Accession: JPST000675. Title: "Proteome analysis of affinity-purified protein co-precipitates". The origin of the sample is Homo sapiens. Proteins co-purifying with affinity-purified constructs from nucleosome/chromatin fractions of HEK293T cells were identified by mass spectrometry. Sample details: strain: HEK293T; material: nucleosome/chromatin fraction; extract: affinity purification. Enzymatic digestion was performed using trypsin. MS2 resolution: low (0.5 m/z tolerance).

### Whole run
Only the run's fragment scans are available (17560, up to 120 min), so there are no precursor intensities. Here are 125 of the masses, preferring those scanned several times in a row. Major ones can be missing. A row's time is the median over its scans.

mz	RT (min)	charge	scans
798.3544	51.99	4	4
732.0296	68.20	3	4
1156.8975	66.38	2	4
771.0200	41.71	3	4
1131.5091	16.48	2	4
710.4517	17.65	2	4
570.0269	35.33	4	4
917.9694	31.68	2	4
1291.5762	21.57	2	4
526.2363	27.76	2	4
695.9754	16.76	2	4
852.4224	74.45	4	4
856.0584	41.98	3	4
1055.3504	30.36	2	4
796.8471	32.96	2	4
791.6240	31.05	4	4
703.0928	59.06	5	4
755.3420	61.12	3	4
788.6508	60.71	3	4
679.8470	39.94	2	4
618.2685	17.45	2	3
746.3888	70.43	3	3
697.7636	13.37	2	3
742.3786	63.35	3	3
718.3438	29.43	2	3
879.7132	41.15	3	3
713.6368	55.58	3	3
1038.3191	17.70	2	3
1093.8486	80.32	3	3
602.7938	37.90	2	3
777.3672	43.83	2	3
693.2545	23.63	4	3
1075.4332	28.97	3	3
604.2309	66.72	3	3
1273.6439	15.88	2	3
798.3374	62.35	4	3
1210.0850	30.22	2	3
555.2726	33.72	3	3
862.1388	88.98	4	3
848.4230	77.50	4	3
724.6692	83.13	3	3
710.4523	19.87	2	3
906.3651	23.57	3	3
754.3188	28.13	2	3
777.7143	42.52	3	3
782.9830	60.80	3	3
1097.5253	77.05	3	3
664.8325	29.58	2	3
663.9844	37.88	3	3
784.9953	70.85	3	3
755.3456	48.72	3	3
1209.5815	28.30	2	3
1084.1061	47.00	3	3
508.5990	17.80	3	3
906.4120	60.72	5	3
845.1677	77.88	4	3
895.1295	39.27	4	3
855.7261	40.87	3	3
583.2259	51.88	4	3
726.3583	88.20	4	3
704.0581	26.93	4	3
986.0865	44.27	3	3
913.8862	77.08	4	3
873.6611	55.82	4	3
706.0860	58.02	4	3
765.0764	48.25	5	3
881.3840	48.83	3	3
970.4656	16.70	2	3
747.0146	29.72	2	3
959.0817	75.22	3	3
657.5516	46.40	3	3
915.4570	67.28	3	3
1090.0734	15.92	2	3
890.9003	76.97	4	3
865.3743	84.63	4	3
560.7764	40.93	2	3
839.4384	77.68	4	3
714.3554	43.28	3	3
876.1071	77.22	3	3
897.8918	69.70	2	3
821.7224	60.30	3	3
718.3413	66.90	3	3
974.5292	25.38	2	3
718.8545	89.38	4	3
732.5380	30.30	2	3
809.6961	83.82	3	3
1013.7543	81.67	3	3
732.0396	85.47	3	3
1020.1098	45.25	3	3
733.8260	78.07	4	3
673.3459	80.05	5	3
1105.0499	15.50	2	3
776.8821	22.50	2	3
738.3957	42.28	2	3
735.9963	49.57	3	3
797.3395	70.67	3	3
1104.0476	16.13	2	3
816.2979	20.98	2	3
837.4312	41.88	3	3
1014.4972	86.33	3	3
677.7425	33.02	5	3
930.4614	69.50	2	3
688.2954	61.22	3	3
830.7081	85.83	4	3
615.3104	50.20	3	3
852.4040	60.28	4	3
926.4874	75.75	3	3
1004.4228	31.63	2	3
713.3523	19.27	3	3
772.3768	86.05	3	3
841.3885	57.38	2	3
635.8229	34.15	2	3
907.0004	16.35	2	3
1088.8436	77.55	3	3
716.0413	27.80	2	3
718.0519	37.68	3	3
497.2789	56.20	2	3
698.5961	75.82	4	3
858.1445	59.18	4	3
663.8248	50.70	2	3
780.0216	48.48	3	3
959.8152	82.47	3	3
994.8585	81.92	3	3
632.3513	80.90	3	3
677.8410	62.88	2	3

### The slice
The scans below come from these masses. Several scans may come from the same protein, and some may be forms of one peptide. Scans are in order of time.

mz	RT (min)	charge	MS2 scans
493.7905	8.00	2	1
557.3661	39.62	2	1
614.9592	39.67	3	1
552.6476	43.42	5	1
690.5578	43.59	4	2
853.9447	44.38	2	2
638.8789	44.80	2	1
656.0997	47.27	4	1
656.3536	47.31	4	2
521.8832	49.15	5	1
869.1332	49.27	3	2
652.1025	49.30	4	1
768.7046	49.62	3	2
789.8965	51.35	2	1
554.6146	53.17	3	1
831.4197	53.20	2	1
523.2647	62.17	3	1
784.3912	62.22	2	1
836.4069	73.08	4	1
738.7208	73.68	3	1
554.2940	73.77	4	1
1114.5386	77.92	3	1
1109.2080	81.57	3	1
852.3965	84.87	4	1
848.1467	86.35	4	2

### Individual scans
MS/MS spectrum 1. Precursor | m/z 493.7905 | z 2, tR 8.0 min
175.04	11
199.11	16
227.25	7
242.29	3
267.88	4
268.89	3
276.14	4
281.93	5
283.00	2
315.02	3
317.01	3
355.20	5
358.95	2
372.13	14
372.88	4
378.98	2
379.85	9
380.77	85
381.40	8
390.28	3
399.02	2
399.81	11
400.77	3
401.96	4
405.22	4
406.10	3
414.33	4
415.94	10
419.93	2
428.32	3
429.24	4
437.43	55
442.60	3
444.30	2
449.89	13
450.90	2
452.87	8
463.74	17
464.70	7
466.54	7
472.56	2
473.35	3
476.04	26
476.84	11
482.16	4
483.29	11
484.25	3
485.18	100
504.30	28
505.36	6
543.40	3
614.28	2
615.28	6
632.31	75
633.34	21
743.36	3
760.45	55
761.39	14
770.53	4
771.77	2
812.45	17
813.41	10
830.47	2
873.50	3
Ion assignments: y1 +R = 175.04 | y2 +T = 276.14 | y3 +N = 390.28 | y4 +N = 504.30 | y5 +Q = 632.31 | y6 +K = 760.45 | y6 2+ = 380.77 | y7 +L = 873.50 | y7 2+ = 437.43 | b2 +IL = 227.25 | b3 +K = 355.20 | b4 +Q = 483.29 | b7 +NNT = 812.45 | y5-H2O = 614.28 | y5-NH3 = 615.28 | y6-NH3 = 743.36 | a2 = 199.11 | parent-H2O 2+ = 485.18 | b4 M+1 = 484.25 | y4 M+1 = 505.36 | y5 M+1 = 633.34 | y6 M+1 = 761.39 | b7 M+1 = 813.41
Assignment: ILKQNNTR (99%)
Protein: Transcription elongation factor SPT6 (SUPT6H, Q7KZ85)

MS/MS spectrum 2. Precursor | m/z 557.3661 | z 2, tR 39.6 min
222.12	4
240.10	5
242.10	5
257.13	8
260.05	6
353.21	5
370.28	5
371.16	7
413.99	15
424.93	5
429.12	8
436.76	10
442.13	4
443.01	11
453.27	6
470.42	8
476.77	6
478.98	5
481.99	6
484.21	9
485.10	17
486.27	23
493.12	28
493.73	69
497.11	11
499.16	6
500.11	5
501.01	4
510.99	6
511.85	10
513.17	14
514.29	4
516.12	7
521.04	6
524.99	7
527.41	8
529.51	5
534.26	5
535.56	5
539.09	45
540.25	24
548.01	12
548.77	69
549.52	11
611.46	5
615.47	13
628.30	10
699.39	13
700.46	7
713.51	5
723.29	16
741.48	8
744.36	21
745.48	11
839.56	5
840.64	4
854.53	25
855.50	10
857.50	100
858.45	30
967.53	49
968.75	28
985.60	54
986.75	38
Ion assignments: y2 +IK = 260.05 | y4 +LL = 486.27 | y5 +E = 615.47 | y6 +E = 744.36 | y7 +L = 857.50 | y8 +K = 985.60 | y8 2+ = 493.73 | b2 +KK = 257.13 | b3 +L = 370.28 | b4 +E = 499.16 | b5 +E = 628.30 | b6 +L = 741.48 | b7 +L = 854.53 | b8 +I = 967.53 | y2-H2O = 242.10 | y7-H2O = 839.56 | b2-NH3 = 240.10 | b3-NH3 = 353.21 | b6-H2O = 723.29 | y6 M+1 = 745.48 | b7 M+1 = 855.50 | y7 M+1 = 858.45 | y8 M+1 = 986.75
Assignment: KKLEELLIK (99%)
Protein: Transcription elongation factor SPT6 (SUPT6H, Q7KZ85)

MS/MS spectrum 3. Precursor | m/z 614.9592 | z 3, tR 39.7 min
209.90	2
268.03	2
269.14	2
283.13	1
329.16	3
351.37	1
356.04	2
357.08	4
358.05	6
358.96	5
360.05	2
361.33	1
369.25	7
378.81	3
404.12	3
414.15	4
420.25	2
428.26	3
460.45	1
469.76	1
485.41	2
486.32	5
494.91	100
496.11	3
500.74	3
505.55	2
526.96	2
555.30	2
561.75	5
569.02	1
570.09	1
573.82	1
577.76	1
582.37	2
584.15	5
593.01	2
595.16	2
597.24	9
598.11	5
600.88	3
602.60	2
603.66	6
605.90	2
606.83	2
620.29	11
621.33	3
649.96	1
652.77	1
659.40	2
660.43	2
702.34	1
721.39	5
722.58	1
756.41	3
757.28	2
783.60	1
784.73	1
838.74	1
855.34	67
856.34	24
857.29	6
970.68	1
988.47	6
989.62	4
Ion assignments: y6 = 620.29 | y7 +T = 721.39 | y10 +PGI = 988.47 | y10 2+ = 494.91 | b5 = 659.40 | b6 +P = 756.41 | b6 2+ = 378.81 | b7 +V = 855.34 | b7 2+ = 428.26 | b10 2+ +PGI = 561.75 | y6 M+1 = 621.33 | y7 M+1 = 722.58 | b7 M+1 = 856.34 | y10 M+1 = 989.62
Assignment: DHYQDPVPGITPSSSSR (99%)
Protein: Transcription elongation factor SPT6 (SUPT6H, Q7KZ85)

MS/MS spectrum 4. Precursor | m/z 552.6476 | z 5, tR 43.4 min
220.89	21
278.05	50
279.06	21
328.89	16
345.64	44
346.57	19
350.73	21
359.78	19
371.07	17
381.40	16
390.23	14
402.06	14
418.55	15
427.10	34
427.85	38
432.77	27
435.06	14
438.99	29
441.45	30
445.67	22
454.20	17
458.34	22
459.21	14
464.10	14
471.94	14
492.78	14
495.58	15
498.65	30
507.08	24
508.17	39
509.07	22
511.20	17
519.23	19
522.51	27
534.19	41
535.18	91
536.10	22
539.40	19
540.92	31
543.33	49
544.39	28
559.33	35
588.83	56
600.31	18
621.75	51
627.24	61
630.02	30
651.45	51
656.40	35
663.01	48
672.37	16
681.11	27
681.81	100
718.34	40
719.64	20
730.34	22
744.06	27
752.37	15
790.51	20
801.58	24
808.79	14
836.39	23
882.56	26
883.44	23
Ion assignments: y2 +MK = 278.05 | y14 2+ = 808.79 | y15 2+ +F = 882.56 | y15 3+ = 588.83 | y16 3+ +D = 627.24 | b4 = 454.20 | b6 +TY = 718.34 | b6 2+ = 359.78 | b7 2+ +Y = 441.45 | b10 2+ +DFD = 630.02 | y11 2+ or y5 = 651.45
Assignment: LPKDTYYDFDAEAADHKQEEDMK (90%)
Protein: Transcription elongation factor SPT6 (SUPT6H, Q7KZ85)

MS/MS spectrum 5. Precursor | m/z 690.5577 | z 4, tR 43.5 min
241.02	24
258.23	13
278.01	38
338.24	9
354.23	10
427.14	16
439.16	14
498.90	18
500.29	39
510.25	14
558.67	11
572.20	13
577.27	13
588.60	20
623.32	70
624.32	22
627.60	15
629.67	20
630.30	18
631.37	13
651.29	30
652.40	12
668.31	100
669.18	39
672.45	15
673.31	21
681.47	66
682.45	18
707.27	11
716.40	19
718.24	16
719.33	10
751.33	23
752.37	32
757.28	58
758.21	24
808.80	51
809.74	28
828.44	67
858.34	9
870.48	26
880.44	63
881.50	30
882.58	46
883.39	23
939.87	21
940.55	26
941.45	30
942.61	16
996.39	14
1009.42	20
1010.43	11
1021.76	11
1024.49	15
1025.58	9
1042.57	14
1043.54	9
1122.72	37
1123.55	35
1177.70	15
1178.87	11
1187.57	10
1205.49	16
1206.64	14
The same neutral mass as scan 4, at another charge and at about the same time. The peaks in common include that scan's b6, y2, y14 2+ and y15 2+.
Ion assignments: y2 +MK = 278.01 | y5 +EED = 651.29 | y13 2+ = 751.33 | y14 2+ +D = 808.80 | y15 2+ +F = 882.58 | y16 2+ +D = 939.87 | y17 2+ +Y = 1021.76 | y17 3+ = 681.47 | b6 = 718.24 | b8 +YD = 996.39 | b8 2+ = 498.90 | b9 2+ +F = 572.20 | b15 2+ = 858.34 | b21 3+ = 828.44 | y5 M+1 = 652.40
Assignment: LPKDTYYDFDAEAADHKQEEDMK (90%)
Protein: Transcription elongation factor SPT6 (SUPT6H, Q7KZ85)

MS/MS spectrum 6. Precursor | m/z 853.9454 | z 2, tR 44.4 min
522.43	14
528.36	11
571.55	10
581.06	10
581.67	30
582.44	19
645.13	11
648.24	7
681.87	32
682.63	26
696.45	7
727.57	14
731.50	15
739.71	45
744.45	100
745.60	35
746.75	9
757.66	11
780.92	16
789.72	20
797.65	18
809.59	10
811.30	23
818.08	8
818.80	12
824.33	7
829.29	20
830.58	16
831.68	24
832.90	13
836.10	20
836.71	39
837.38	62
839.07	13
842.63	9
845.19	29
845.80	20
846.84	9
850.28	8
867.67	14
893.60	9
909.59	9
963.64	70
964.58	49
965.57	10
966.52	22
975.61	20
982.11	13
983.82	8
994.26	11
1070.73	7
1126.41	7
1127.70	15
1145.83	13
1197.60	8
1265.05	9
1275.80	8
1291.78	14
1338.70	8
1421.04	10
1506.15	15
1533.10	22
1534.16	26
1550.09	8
Ion assignments: y5 = 581.67 | y6 +Y = 744.45 | y10 = 1291.78 | y11 2+ +A = 681.87 | b8 = 963.64 | b9 +Y = 1126.41 | b13 = 1533.10 | y6-NH3 = 727.57 | y7-NH3 = 842.63 | y9-NH3 = 1145.83 | b5-NH3 = 528.36 | b7-H2O = 830.58 | b7-NH3 = 831.68 | parent-H2O 2+ = 845.19 | y6 M+1 = 745.60 | b8 M+1 = 964.58 | b13 M+1 = 1534.16
Assignment: KSEAEFRDYPPVLR (99%)
Protein: Transcription elongation factor SPT6 (SUPT6H, Q7KZ85)

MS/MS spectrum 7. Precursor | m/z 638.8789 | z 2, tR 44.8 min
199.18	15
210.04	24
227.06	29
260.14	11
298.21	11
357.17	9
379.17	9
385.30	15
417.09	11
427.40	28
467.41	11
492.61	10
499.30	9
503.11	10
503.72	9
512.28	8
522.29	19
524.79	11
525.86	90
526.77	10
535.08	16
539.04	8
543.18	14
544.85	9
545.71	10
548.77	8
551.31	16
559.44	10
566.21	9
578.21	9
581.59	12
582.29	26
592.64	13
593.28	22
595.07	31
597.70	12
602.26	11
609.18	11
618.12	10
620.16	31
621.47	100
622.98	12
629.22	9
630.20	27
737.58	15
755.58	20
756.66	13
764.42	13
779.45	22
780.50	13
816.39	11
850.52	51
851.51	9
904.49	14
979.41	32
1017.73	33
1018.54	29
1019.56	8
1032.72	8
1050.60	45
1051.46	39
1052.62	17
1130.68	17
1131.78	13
Ion assignments: y2 +IK = 260.14 | y4 +YV = 522.29 | y6 +KE = 779.45 | y7 +A = 850.52 | y8 +E = 979.41 | y9 +A = 1050.60 | y9 2+ = 525.86 | b2 +LL = 227.06 | b3 +A = 298.21 | b4 +E = 427.40 | b7 +AKE = 755.58 | b9 +YV = 1017.73 | b10 +I = 1130.68 | a2 = 199.18 | parent-H2O 2+ = 630.20 | y6 M+1 = 780.50 | y7 M+1 = 851.51 | b10 M+1 = 1131.78
Assignment: LLAEAKEYVIK (99%)
Protein: Transcription elongation factor SPT6 (SUPT6H, Q7KZ85)

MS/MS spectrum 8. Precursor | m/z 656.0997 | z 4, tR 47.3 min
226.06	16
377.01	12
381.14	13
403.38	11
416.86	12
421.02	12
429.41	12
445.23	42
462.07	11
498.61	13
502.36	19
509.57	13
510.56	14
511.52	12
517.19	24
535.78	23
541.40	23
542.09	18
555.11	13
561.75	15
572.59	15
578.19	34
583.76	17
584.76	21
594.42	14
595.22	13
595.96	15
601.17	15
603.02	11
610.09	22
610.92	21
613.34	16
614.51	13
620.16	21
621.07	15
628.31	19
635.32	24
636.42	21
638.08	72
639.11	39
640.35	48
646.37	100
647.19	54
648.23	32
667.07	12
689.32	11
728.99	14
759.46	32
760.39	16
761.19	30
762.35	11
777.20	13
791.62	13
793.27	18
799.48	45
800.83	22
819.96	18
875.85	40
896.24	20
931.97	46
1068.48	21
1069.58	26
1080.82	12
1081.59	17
Ion assignments: y4 = 517.19 | y5 +E = 646.37 | y6 +I = 759.46 | y19 2+ = 1080.82 | y21 3+ +HV = 799.48 | b2 +KP = 226.06 | b4 +HV = 462.07 | b7 +VTV = 761.19 | b8 2+ +A = 416.86 | b16 2+ = 875.85 | b17 2+ +L = 931.97 | y5-H2O = 628.31 | b14-H2O 2+ = 728.99 | y5 M+1 = 647.19 | y6 M+1 = 760.39 | b7 M+1 = 762.35
Assignment: KPHVVTVAGENRDAQM[Oxidation]LIEDVKR (99%)
Protein: Transcription elongation factor SPT6 (SUPT6H, Q7KZ85)

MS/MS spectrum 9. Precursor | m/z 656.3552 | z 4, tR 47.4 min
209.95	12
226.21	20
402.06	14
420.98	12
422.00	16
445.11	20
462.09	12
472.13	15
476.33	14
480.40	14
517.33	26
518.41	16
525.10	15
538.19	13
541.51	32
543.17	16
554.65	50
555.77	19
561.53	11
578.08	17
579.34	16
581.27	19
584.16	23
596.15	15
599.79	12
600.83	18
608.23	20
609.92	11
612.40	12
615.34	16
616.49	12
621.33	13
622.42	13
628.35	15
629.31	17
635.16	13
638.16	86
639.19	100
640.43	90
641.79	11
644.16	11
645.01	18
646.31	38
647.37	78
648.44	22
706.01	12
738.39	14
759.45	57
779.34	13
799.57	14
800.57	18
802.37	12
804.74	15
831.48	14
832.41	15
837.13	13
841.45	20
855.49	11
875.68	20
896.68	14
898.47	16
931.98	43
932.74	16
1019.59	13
Ion assignments: y4 = 517.33 | y5 +E = 646.31 | y6 +I = 759.45 | y8 +M[Oxidation]L = 1019.59 | b2 +KP = 226.21 | b5 +HVV = 561.53 | b8 +TVA = 832.41 | b12 2+ = 645.01 | b16 2+ = 875.68 | b17 2+ +L = 931.98 | y5-H2O = 628.35 | y5-NH3 = 629.31 | y7-NH3 = 855.49 | y13 2+ or b15 2+ = 802.37
Assignment: KPHVVTVAGENRDAQM[Oxidation]LIEDVKR at M+1 (95%)
Protein: Transcription elongation factor SPT6 (SUPT6H, Q7KZ85)

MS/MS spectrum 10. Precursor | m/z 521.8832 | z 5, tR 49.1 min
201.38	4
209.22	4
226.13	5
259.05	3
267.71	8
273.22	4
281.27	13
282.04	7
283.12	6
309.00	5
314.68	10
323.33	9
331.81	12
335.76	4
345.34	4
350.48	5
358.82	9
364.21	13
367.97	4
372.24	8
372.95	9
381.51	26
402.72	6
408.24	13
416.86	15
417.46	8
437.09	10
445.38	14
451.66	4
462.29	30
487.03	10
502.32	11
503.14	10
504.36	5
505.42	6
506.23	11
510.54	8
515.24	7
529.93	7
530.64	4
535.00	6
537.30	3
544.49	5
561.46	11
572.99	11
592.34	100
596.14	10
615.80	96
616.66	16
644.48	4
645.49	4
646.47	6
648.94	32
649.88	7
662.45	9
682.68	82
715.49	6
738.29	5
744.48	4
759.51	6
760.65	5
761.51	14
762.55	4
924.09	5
Against scan 8, the neutral mass is about 15.99 Da lighter. Shared peaks include scan 8's b2, b4, b7, b8 2+, y5 and y6. Moved by the same mass, divided by the ion's charge: that scan's b17 2+ to 924.09.
Ion assignments: y5 = 646.47 | y6 +I = 759.51 | y7 2+ +L = 437.09 | y8 2+ +M = 502.32 | y15 3+ = 592.34 | y16 3+ +A = 615.80 | y17 3+ +V = 648.94 | y18 3+ +T = 682.68 | b2 +KP = 226.13 | b4 +HV = 462.29 | b5 +V = 561.46 | b5 2+ = 281.27 | b6 +T = 662.45 | b6 2+ = 331.81 | b7 +V = 761.51 | b7 2+ = 381.51 | b8 2+ +A = 416.86 | b17 2+ = 924.09 | b2-NH3 = 209.22 | b3-H2O = 345.34 | b6-H2O = 644.48 | b7-NH3 = 744.48 | b9 2+ or b4-NH3 = 445.38 | b7 M+1 = 762.55
Assignment: KPHVVTVAGENRDAQMLIEDVKR (99%)
Protein: Transcription elongation factor SPT6 (SUPT6H, Q7KZ85)

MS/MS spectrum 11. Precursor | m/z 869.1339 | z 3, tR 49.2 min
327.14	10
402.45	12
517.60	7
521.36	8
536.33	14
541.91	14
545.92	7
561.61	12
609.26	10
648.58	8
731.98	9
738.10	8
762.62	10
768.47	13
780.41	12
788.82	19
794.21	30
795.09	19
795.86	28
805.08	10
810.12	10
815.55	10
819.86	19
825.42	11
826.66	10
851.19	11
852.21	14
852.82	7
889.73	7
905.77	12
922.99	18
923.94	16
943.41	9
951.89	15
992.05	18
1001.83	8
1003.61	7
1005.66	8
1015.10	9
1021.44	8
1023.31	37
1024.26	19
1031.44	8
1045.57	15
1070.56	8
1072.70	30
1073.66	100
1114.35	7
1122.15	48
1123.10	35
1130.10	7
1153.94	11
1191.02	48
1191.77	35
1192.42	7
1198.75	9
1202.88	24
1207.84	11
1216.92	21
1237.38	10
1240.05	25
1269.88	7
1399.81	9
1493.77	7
Ion assignments: y3 +VKR = 402.45 | y8 = 1003.61 | y10 +AQ = 1202.88 | y16 2+ = 922.99 | y18 2+ +TV = 1023.31 | y19 2+ +V = 1072.70 | y20 2+ +V = 1122.15 | y21 2+ +H = 1191.02 | b9 = 889.73 | b14 2+ = 738.10 | b21 3+ = 768.47 | b8-NH3 = 815.55 | y21 3+ or y13 2+ = 794.21
Assignment: KPHVVTVAGENRDAQMLIEDVKR (99%)
Protein: Transcription elongation factor SPT6 (SUPT6H, Q7KZ85)

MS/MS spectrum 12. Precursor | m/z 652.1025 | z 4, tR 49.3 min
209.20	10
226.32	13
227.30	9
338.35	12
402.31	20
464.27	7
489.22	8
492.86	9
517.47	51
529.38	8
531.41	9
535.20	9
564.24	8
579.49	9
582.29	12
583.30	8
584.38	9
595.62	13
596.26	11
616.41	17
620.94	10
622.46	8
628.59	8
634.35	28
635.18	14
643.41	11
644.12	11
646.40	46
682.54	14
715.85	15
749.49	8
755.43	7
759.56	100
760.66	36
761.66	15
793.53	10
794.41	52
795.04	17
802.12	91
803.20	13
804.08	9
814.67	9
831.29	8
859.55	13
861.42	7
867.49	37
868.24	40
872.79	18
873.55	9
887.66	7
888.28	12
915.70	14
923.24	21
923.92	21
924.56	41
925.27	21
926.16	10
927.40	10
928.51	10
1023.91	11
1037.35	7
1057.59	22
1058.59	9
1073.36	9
Same neutral mass as scan 10, at another charge and at about the same time. Recurring here: scan 10's b2, y5 and y6.
Ion assignments: y3 +VKR = 402.31 | y4 +D = 517.47 | y5 +E = 646.40 | y6 +I = 759.56 | y7 +L = 872.79 | y15 2+ = 887.66 | y16 2+ +A = 923.24 | b2 +KP = 226.32 | b15 2+ = 802.12 | b16 2+ +M = 867.49 | y5-H2O = 628.59 | b2-NH3 = 209.20 | b8-H2O = 814.67 | y13 2+ or y21 3+ = 794.41 | y6 M+1 = 760.66
Assignment: KPHVVTVAGENRDAQMLIEDVKR (99%)
Protein: Transcription elongation factor SPT6 (SUPT6H, Q7KZ85)

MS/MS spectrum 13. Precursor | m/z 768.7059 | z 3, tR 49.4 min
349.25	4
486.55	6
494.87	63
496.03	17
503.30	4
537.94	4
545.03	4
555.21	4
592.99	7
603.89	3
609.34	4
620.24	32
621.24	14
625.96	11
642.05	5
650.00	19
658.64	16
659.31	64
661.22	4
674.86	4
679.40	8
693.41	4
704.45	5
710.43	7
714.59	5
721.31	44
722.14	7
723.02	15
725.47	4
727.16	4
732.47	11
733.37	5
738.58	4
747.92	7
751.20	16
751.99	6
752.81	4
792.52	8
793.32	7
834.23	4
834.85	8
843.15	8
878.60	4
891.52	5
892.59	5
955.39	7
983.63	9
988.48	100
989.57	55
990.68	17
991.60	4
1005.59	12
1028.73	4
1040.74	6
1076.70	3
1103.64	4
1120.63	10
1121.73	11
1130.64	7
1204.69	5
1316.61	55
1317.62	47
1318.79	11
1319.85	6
Relative to scan 3, the neutral mass is about 461.24 Da heavier. Shared peaks include that scan's y6, y7, y10 and y10 2+. Shifted by that mass, divided by the ion's charge: that scan's b5 to 1120.63 (b8 here), b7 to 1316.61 (b10 here), b7 2+ to 658.64 (b10 2+ here), b10 2+ to 792.52 (b13 2+ here).
Ion assignments: y3 +SSR = 349.25 | y6 +PSS = 620.24 | y7 +T = 721.31 | y10 +PGI = 988.48 | y10 2+ = 494.87 | y12 2+ +PV = 592.99 | b7 = 1005.59 | b7 2+ = 503.30 | b8 +D = 1120.63 | b10 +PV = 1316.61 | b10 2+ = 658.64 | b13 2+ +PGI = 792.52 | b14 2+ +T = 843.15 | b10-H2O 2+ = 650.00 | y6 M+1 = 621.24 | y7 M+1 = 722.14 | y10 M+1 = 989.57 | b10 M+1 = 1317.62
Assignment: WFKDHYQDPVPGITPSSSSR (99%)
Protein: Transcription elongation factor SPT6 (SUPT6H, Q7KZ85)

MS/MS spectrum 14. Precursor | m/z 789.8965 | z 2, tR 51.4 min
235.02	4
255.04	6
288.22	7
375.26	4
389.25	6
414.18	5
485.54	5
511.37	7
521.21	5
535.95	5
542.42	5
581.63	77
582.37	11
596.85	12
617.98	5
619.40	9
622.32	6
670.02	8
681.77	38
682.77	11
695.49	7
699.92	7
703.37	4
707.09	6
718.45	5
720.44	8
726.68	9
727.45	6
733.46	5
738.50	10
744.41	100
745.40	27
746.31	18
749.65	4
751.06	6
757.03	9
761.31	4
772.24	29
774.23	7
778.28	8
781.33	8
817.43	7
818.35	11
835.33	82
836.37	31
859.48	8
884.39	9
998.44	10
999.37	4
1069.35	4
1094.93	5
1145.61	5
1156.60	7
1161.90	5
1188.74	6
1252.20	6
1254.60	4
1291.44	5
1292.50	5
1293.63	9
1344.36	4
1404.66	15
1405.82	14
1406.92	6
Compared with scan 6, this peptide measures about 128.10 Da lighter. Recurring here: scan 6's y6 and y11 2+. Moved by the same mass: that scan's b8 to 835.33 (b7 here), b9 to 998.44 (b8 here), b13 to 1404.66 (b12 here).
Ion assignments: y2 +LR = 288.22 | y6 = 744.41 | y7 +D = 859.48 | y9 2+ +FR = 581.63 | y11 2+ +AE = 681.77 | b6 = 720.44 | b7 +D = 835.33 | b8 +Y = 998.44 | b10 2+ +PP = 596.85 | b12 +VL = 1404.66 | y9-NH3 = 1145.61 | b6-NH3 = 703.37 | b7-H2O = 817.43 | b7-NH3 = 818.35 | a4 = 389.25 | y6 M+1 = 745.40 | b7 M+1 = 836.37 | b8 M+1 = 999.37 | b12 M+1 = 1405.82
Assignment: SEAEFRDYPPVLR (99%)
Protein: Transcription elongation factor SPT6 (SUPT6H, Q7KZ85)

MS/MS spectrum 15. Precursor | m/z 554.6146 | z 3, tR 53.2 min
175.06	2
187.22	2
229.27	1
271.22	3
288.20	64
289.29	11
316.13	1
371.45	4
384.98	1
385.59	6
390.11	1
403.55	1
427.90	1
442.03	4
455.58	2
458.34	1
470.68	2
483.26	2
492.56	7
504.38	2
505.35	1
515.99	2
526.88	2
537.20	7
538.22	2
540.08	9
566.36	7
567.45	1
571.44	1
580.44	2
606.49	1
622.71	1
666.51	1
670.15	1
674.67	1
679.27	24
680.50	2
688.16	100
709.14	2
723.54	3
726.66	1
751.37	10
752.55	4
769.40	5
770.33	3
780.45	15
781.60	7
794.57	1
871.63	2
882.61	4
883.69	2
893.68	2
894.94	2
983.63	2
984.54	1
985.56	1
Ion assignments: y1 +R = 175.06 | y2 +I = 288.20 | y4 +YD = 566.36 | y5 +L = 679.27 | y6 +T = 780.45 | y8 2+ +HI = 515.99 | b7 = 769.40 | b8 +I = 882.61 | b8 2+ = 442.03 | b12 2+ = 688.16 | y2-NH3 = 271.22 | b7-H2O = 751.37 | b9-H2O 2+ = 483.26 | b10-H2O 2+ = 540.08 | y4 M+1 = 567.45 | b7-H2O M+1 = 752.55 | b7 M+1 = 770.33 | y6 M+1 = 781.60 | b8 M+1 = 883.69
Assignment: [Gln->pyro-Glu]-QGYGDKHITLYDIR (99%)
Protein: Transcription elongation factor SPT6 (SUPT6H, Q7KZ85)

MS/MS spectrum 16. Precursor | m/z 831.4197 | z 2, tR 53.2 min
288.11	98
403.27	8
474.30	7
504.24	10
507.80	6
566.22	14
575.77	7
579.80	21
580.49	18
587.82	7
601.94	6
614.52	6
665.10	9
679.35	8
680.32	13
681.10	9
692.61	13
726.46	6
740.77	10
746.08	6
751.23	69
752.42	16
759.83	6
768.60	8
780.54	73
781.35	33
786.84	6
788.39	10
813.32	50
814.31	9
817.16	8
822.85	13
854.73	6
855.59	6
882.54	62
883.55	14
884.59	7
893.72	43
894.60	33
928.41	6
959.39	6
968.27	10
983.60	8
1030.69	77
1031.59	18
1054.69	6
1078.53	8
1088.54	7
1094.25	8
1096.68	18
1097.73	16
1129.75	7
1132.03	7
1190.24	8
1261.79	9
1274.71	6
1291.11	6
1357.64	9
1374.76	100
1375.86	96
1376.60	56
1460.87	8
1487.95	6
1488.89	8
Same neutral mass as scan 15, in a different charge state and at about the same time. Recurring here: that scan's b8, y4, y5 and y6.
Ion assignments: y3 +DIR = 403.27 | y4 +Y = 566.22 | y5 +L = 679.35 | y6 +T = 780.54 | y7 +I = 893.72 | y8 +H = 1030.69 | y9 2+ +K = 579.80 | b5 = 504.24 | b8 +KHI = 882.54 | b9 +T = 983.60 | b10 +L = 1096.68 | b12 +YD = 1374.76 | b13 +I = 1487.95 | b6-H2O = 614.52 | b12-NH3 = 1357.64 | parent-H2O 2+ = 822.85 | y6 M+1 = 781.35 | b8 M+1 = 883.55 | y8 M+1 = 1031.59 | b10 M+1 = 1097.73 | b12 M+1 = 1375.86
Assignment: [Gln->pyro-Glu]-QGYGDKHITLYDIR (99%)
Protein: Transcription elongation factor SPT6 (SUPT6H, Q7KZ85)

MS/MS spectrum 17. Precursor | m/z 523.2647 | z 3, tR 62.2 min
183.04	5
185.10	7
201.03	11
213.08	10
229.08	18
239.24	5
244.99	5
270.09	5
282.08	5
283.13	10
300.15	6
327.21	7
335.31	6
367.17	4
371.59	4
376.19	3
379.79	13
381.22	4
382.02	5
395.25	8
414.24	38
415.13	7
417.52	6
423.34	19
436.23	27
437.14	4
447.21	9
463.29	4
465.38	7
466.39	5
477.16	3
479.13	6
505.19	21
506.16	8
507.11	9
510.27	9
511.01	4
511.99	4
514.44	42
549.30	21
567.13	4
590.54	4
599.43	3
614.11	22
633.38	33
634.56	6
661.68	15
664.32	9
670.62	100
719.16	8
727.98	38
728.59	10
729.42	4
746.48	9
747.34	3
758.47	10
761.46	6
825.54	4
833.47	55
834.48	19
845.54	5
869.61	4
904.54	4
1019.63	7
Ion assignments: y2 +C[Carbamidomethyl]R = 335.31 | y3 +T = 436.23 | y4 +L = 549.30 | y5 +D = 664.32 | y10 2+ = 614.11 | y11 2+ +I = 670.62 | y11 3+ = 447.21 | y12 2+ +D = 727.98 | b2 +ID = 229.08 | b5 +IEK = 599.43 | b5 2+ = 300.15 | b6 +F = 746.48 | b7 +S = 833.47 | b8 +A = 904.54 | b9 +D = 1019.63 | b9 2+ = 510.27 | y3 M+1 = 437.14 | b6 M+1 = 747.34 | b7 M+1 = 834.48
Assignment: IDIEKFSADLTC[Carbamidomethyl]R (99%)
Protein: Transcription elongation factor SPT6 (SUPT6H, Q7KZ85)

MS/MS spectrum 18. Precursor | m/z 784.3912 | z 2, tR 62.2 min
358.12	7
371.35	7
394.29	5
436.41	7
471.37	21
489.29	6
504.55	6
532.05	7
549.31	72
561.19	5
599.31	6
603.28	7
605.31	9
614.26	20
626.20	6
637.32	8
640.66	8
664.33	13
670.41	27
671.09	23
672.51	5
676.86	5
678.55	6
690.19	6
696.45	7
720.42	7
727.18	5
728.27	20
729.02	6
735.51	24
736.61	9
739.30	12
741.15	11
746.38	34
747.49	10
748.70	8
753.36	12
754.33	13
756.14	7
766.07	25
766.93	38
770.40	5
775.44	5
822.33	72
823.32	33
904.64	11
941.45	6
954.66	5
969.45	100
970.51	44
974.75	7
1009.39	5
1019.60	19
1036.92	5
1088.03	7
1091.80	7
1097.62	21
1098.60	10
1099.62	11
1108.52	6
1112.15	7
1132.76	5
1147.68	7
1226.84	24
Same neutral mass as scan 17, at another charge and at about the same time. The peaks in common include that scan's b6, b8, b9, y3, y4, y5, y10 2+ and y11 2+.
Ion assignments: y3 +TC[Carbamidomethyl]R = 436.41 | y4 +L = 549.31 | y5 +D = 664.33 | y6 +A = 735.51 | y7 +S = 822.33 | y8 +F = 969.45 | y9 +K = 1097.62 | y10 +E = 1226.84 | y10 2+ = 614.26 | y11 2+ +I = 670.41 | b4 = 471.37 | b5 +K = 599.31 | b6 +F = 746.38 | b8 +SA = 904.64 | b9 +D = 1019.60 | b10 +L = 1132.76 | y12 2+ or b6-H2O = 728.27 | parent-H2O 2+ = 775.44 | y6 M+1 = 736.61 | b6 M+1 = 747.49 | y7 M+1 = 823.32 | y8 M+1 = 970.51 | y9 M+1 = 1098.60
Assignment: IDIEKFSADLTC[Carbamidomethyl]R (99%)
Protein: Transcription elongation factor SPT6 (SUPT6H, Q7KZ85)

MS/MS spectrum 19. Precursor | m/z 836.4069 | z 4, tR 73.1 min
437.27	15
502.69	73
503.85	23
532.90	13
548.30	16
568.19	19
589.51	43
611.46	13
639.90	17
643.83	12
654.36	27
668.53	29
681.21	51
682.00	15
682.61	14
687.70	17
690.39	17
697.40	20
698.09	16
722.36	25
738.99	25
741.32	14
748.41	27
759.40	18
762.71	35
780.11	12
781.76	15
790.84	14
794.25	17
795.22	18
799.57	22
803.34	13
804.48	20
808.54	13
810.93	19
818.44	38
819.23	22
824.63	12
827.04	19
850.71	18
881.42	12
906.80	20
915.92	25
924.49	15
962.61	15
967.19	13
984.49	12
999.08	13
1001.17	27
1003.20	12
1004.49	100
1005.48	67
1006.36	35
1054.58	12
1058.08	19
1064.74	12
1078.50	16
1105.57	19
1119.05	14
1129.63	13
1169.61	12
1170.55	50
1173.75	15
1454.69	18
Ion assignments: y3 +M[Oxidation]DR = 437.27 | y5 +DE = 681.21 | y6 +L = 794.25 | y8 +PL = 1004.49 | y8 2+ = 502.69 | y9 +T = 1105.57 | y17 2+ = 924.49 | b10 = 1064.74 | b10 2+ = 532.90 | b11 2+ +I = 589.51 | b13 2+ +ES = 697.40 | b22 2+ = 1119.05 | b23 2+ +T = 1169.61 | b8-H2O = 818.44 | b5-NH3 or y4-H2O = 548.30 | y8 M+1 = 1005.48
Assignment: LTPRPSPSPMIESTPMSIAGDATPLLDEM[Oxidation]DR at M+1 (90%)
Protein: Transcription elongation factor SPT6 (SUPT6H, Q7KZ85)

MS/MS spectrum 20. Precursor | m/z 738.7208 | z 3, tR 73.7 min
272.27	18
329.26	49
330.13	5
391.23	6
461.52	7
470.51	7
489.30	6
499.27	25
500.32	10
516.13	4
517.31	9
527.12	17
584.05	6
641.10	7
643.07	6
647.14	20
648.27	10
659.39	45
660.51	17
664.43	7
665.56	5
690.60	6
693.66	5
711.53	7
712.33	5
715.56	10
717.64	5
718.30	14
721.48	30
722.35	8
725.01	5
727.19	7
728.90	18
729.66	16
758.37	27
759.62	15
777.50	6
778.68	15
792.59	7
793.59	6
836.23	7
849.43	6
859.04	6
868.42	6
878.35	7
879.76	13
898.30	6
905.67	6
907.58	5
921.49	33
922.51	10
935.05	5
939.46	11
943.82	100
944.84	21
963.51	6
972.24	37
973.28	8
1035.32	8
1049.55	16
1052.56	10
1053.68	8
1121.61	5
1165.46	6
Ion assignments: y2 +PR = 272.27 | y3 +G = 329.26 | y5 +GL = 499.27 | y6 +C[Carbamidomethyl] = 659.39 | y7 +V = 758.37 | y8 +Y = 921.49 | y9 +Q = 1049.55 | b8 = 868.42 | b9 +A = 939.46 | b10 +L = 1052.56 | b10 2+ = 527.12 | b13 2+ +IQY = 728.90 | b14 2+ +V = 778.68 | b17 2+ +C[Carbamidomethyl]GL = 943.82 | b18 2+ +G = 972.24 | b15-H2O 2+ = 849.43 | y5 M+1 = 500.32 | y6 M+1 = 660.51 | b10 M+1 = 1053.68
Assignment: AIAHPYSQALIQYVC[Carbamidomethyl]GLGPR (99%)
Protein: Transcription elongation factor SPT6 (SUPT6H, Q7KZ85)

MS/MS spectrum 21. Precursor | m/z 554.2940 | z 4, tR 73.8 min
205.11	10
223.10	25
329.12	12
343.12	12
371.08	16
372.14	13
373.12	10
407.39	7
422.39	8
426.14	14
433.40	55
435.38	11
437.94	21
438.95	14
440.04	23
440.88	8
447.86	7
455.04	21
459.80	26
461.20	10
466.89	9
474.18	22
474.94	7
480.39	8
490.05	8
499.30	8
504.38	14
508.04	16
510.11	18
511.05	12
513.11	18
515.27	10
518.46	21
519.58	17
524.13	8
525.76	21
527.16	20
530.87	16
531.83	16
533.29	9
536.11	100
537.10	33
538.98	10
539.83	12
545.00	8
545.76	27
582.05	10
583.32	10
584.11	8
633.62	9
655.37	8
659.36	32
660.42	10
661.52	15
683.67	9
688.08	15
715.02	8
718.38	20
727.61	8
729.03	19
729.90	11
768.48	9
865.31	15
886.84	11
The same neutral mass as scan 20, at another charge and at about the same time. Shared peaks include scan 20's b13 2+, y3, y5 and y6.
Ion assignments: y3 +GPR = 329.12 | y5 +GL = 499.30 | y6 +C[Carbamidomethyl] = 659.36 | y10 2+ = 582.05 | b11 2+ = 583.32 | b13 2+ +QY = 729.03 | y6 M+1 = 660.42
Assignment: AIAHPYSQALIQYVC[Carbamidomethyl]GLGPR (99%)
Protein: Transcription elongation factor SPT6 (SUPT6H, Q7KZ85)

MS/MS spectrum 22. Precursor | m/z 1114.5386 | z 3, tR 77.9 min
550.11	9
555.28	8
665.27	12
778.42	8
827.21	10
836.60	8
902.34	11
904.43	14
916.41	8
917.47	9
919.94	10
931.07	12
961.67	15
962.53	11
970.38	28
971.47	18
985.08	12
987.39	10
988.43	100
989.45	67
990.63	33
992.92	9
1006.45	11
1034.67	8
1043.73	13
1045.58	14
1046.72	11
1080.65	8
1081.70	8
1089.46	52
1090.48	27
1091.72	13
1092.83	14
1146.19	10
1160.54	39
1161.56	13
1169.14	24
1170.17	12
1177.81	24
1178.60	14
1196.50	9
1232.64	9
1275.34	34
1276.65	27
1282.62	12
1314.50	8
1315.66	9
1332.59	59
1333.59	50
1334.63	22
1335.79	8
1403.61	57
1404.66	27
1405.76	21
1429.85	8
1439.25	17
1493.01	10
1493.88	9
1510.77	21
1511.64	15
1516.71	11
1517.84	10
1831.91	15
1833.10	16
Ion assignments: y4 = 550.11 | y5 +D = 665.27 | y6 +L = 778.42 | y8 +PL = 988.43 | y9 +T = 1089.46 | y10 +A = 1160.54 | y12 +GD = 1332.59 | y13 +A = 1403.61 | y14 +I = 1516.71 | y17 +PMS = 1831.91 | b10 = 1080.65 | b14 = 1510.77 | b23 2+ = 1177.81 | b25 2+ +PL = 1282.62 | b17-H2O 2+ = 904.43 | y17 2+ or b9-NH3 = 916.41 | b18 2+ or y8-H2O = 970.38 | y8 M+1 = 989.45 | y9 M+1 = 1090.48 | y10 M+1 = 1161.56 | y12 M+1 = 1333.59 | y13 M+1 = 1404.66 | b14 M+1 = 1511.64 | y14 M+1 = 1517.84 | y17 M+1 = 1833.10
Assignment: LTPRPSPSPM[Oxidation]IESTPMSIAGDATPLLDEMDR (90%)
Protein: Transcription elongation factor SPT6 (SUPT6H, Q7KZ85)

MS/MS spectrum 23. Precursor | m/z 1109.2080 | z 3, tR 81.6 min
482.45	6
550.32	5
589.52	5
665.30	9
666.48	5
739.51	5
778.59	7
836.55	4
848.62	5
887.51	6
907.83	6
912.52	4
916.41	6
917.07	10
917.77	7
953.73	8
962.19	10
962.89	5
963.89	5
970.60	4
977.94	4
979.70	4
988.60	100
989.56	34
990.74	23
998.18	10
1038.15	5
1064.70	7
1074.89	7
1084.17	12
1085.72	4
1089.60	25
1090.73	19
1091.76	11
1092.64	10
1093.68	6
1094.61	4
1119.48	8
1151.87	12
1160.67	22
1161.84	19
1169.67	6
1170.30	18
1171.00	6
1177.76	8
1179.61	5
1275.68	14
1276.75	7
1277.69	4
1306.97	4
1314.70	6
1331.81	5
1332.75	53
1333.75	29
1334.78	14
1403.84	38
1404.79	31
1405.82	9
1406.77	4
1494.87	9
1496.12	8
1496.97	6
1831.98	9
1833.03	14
Compared with scan 22, this peptide measures about 15.99 Da lighter. The peaks in common include scan 22's y5, y6, y8, y9, y10, y12, y13 and y17. Shifted by that mass, divided by the ion's charge: scan 22's b10 to 1064.70, b14 to 1494.87, b23 2+ to 1169.67.
Ion assignments: y4 = 550.32 | y5 +D = 665.30 | y6 +L = 778.59 | y8 +PL = 988.60 | y9 +T = 1089.60 | y10 +A = 1160.67 | y11 +D = 1275.68 | y12 +G = 1332.75 | y13 +A = 1403.84 | y17 = 1831.98 | b8 = 836.55 | b10 +PM = 1064.70 | b11 +I = 1177.76 | b11 2+ = 589.52 | b14 +EST = 1494.87 | b18 2+ = 962.19 | b23 2+ = 1169.67 | y8-H2O = 970.60 | y12-H2O = 1314.70 | y5 M+1 = 666.48 | y8 M+1 = 989.56 | y9 M+1 = 1090.73 | y10 M+1 = 1161.84 | y11 M+1 = 1276.75 | y12 M+1 = 1333.75 | y13 M+1 = 1404.79
Assignment: LTPRPSPSPMIESTPMSIAGDATPLLDEMDR (90%)
Protein: Transcription elongation factor SPT6 (SUPT6H, Q7KZ85)

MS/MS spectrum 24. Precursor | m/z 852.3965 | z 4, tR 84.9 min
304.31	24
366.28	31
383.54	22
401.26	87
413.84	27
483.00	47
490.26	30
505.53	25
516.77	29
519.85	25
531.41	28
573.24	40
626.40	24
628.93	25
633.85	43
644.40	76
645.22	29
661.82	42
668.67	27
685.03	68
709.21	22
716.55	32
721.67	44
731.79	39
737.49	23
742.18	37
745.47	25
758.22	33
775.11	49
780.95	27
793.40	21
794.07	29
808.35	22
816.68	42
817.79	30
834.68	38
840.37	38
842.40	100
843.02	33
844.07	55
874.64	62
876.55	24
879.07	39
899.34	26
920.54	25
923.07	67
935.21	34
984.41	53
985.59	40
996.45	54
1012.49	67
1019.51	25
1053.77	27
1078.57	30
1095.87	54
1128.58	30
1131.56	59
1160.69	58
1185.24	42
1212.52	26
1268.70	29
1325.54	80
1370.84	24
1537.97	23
Ion assignments: y2 +ER = 304.31 | y3 +P = 401.26 | y5 +EN = 644.40 | y9 = 1128.58 | y14 = 1537.97 | y18 2+ = 984.41 | y22 2+ = 1185.24 | b7 = 745.47 | b8 +E = 874.64 | b12 2+ = 685.03 | b15 2+ +AED = 842.40 | b17 2+ +AN = 935.21 | b24 2+ = 1268.70 | b25 2+ +I = 1325.54 | y5-H2O = 626.40 | y5 M+1 = 645.22
Assignment: KM[Oxidation]AVDALEYDESAEDANPAGALEEILENPER at M+1 (85%); or something unlisted (15%)
Protein: Transcription elongation factor SPT6 (SUPT6H, Q7KZ85)

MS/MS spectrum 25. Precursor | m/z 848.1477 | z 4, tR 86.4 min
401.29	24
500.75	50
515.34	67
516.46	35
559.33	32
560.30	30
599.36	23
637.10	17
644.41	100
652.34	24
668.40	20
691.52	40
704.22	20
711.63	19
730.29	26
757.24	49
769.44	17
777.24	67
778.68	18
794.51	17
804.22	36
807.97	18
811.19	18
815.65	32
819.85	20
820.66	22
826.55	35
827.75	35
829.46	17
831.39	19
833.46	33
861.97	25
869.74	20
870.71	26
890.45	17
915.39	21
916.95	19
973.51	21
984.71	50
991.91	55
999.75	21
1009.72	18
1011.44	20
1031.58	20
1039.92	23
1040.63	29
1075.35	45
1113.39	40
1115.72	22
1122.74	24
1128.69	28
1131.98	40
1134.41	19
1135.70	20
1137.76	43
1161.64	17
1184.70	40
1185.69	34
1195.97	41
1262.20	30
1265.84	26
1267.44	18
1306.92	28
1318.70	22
Ion assignments: y3 +PER = 401.29 | y4 +N = 515.34 | y5 +E = 644.41 | y6 +L = 757.24 | y7 +I = 870.71 | y8 +E = 999.75 | y9 +E = 1128.69 | y14 2+ = 769.44 | y15 2+ +N = 826.55 | y16 2+ +A = 861.97 | b14 2+ = 777.24 | b20 2+ = 1039.92 | b21 2+ +A = 1075.35 | b22 2+ +L = 1131.98 | b23 2+ +E = 1195.97 | b6-NH3 = 599.36 | b22-H2O 2+ = 1122.74
Assignment: KMAVDALEYDESAEDANPAGALEEILENPER (99%)
Protein: Transcription elongation factor SPT6 (SUPT6H, Q7KZ85)

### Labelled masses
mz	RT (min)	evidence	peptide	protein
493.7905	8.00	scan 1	ILKQNNTR	SUPT6H
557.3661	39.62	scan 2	KKLEELLIK	SUPT6H
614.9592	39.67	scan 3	DHYQDPVPGITPSSSSR	SUPT6H
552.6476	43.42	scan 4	LPKDTYYDFDAEAADHKQEEDMK	SUPT6H
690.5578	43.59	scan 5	LPKDTYYDFDAEAADHKQEEDMK	SUPT6H
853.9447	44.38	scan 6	KSEAEFRDYPPVLR	SUPT6H
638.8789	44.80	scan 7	LLAEAKEYVIK	SUPT6H
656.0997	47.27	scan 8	KPHVVTVAGENRDAQM[Oxidation]LIEDVKR	SUPT6H
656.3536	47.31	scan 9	KPHVVTVAGENRDAQM[Oxidation]LIEDVKR at M+1	SUPT6H
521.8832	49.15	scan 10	KPHVVTVAGENRDAQMLIEDVKR	SUPT6H
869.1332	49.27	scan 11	KPHVVTVAGENRDAQMLIEDVKR	SUPT6H
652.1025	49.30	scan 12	KPHVVTVAGENRDAQMLIEDVKR	SUPT6H
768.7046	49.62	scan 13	WFKDHYQDPVPGITPSSSSR	SUPT6H
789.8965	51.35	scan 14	SEAEFRDYPPVLR	SUPT6H
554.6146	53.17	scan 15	[Gln->pyro-Glu]-QGYGDKHITLYDIR	SUPT6H
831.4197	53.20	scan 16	[Gln->pyro-Glu]-QGYGDKHITLYDIR	SUPT6H
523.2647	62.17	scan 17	IDIEKFSADLTC[Carbamidomethyl]R	SUPT6H
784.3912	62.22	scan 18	IDIEKFSADLTC[Carbamidomethyl]R	SUPT6H
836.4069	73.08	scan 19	LTPRPSPSPMIESTPMSIAGDATPLLDEM[Oxidation]DR at M+1	SUPT6H
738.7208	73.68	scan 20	AIAHPYSQALIQYVC[Carbamidomethyl]GLGPR	SUPT6H
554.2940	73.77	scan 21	AIAHPYSQALIQYVC[Carbamidomethyl]GLGPR	SUPT6H
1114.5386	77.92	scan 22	LTPRPSPSPM[Oxidation]IESTPMSIAGDATPLLDEMDR	SUPT6H
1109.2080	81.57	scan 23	LTPRPSPSPMIESTPMSIAGDATPLLDEMDR	SUPT6H
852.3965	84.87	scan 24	KM[Oxidation]AVDALEYDESAEDANPAGALEEILENPER at M+1	SUPT6H
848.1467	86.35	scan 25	KMAVDALEYDESAEDANPAGALEEILENPER	SUPT6H

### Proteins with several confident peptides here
- Scans 1, 2, 3, 4, 5, 6, 7, 8, 9, 10, 11, 12, 13, 14, 15, 16, 17, 18, 19, 20, 21, 22, 23, 24 and 25: 14 peptides of Transcription elongation factor SPT6 (SUPT6H, Q7KZ85). These scans cover residues 733-743, 844-866, 898-911, 976-995, 1003-1010, 1068-1098, 1114-1127, 1270-1282, 1295-1317, 1441-1449, 1510-1529 and 1696-1726 of its 1726 residues.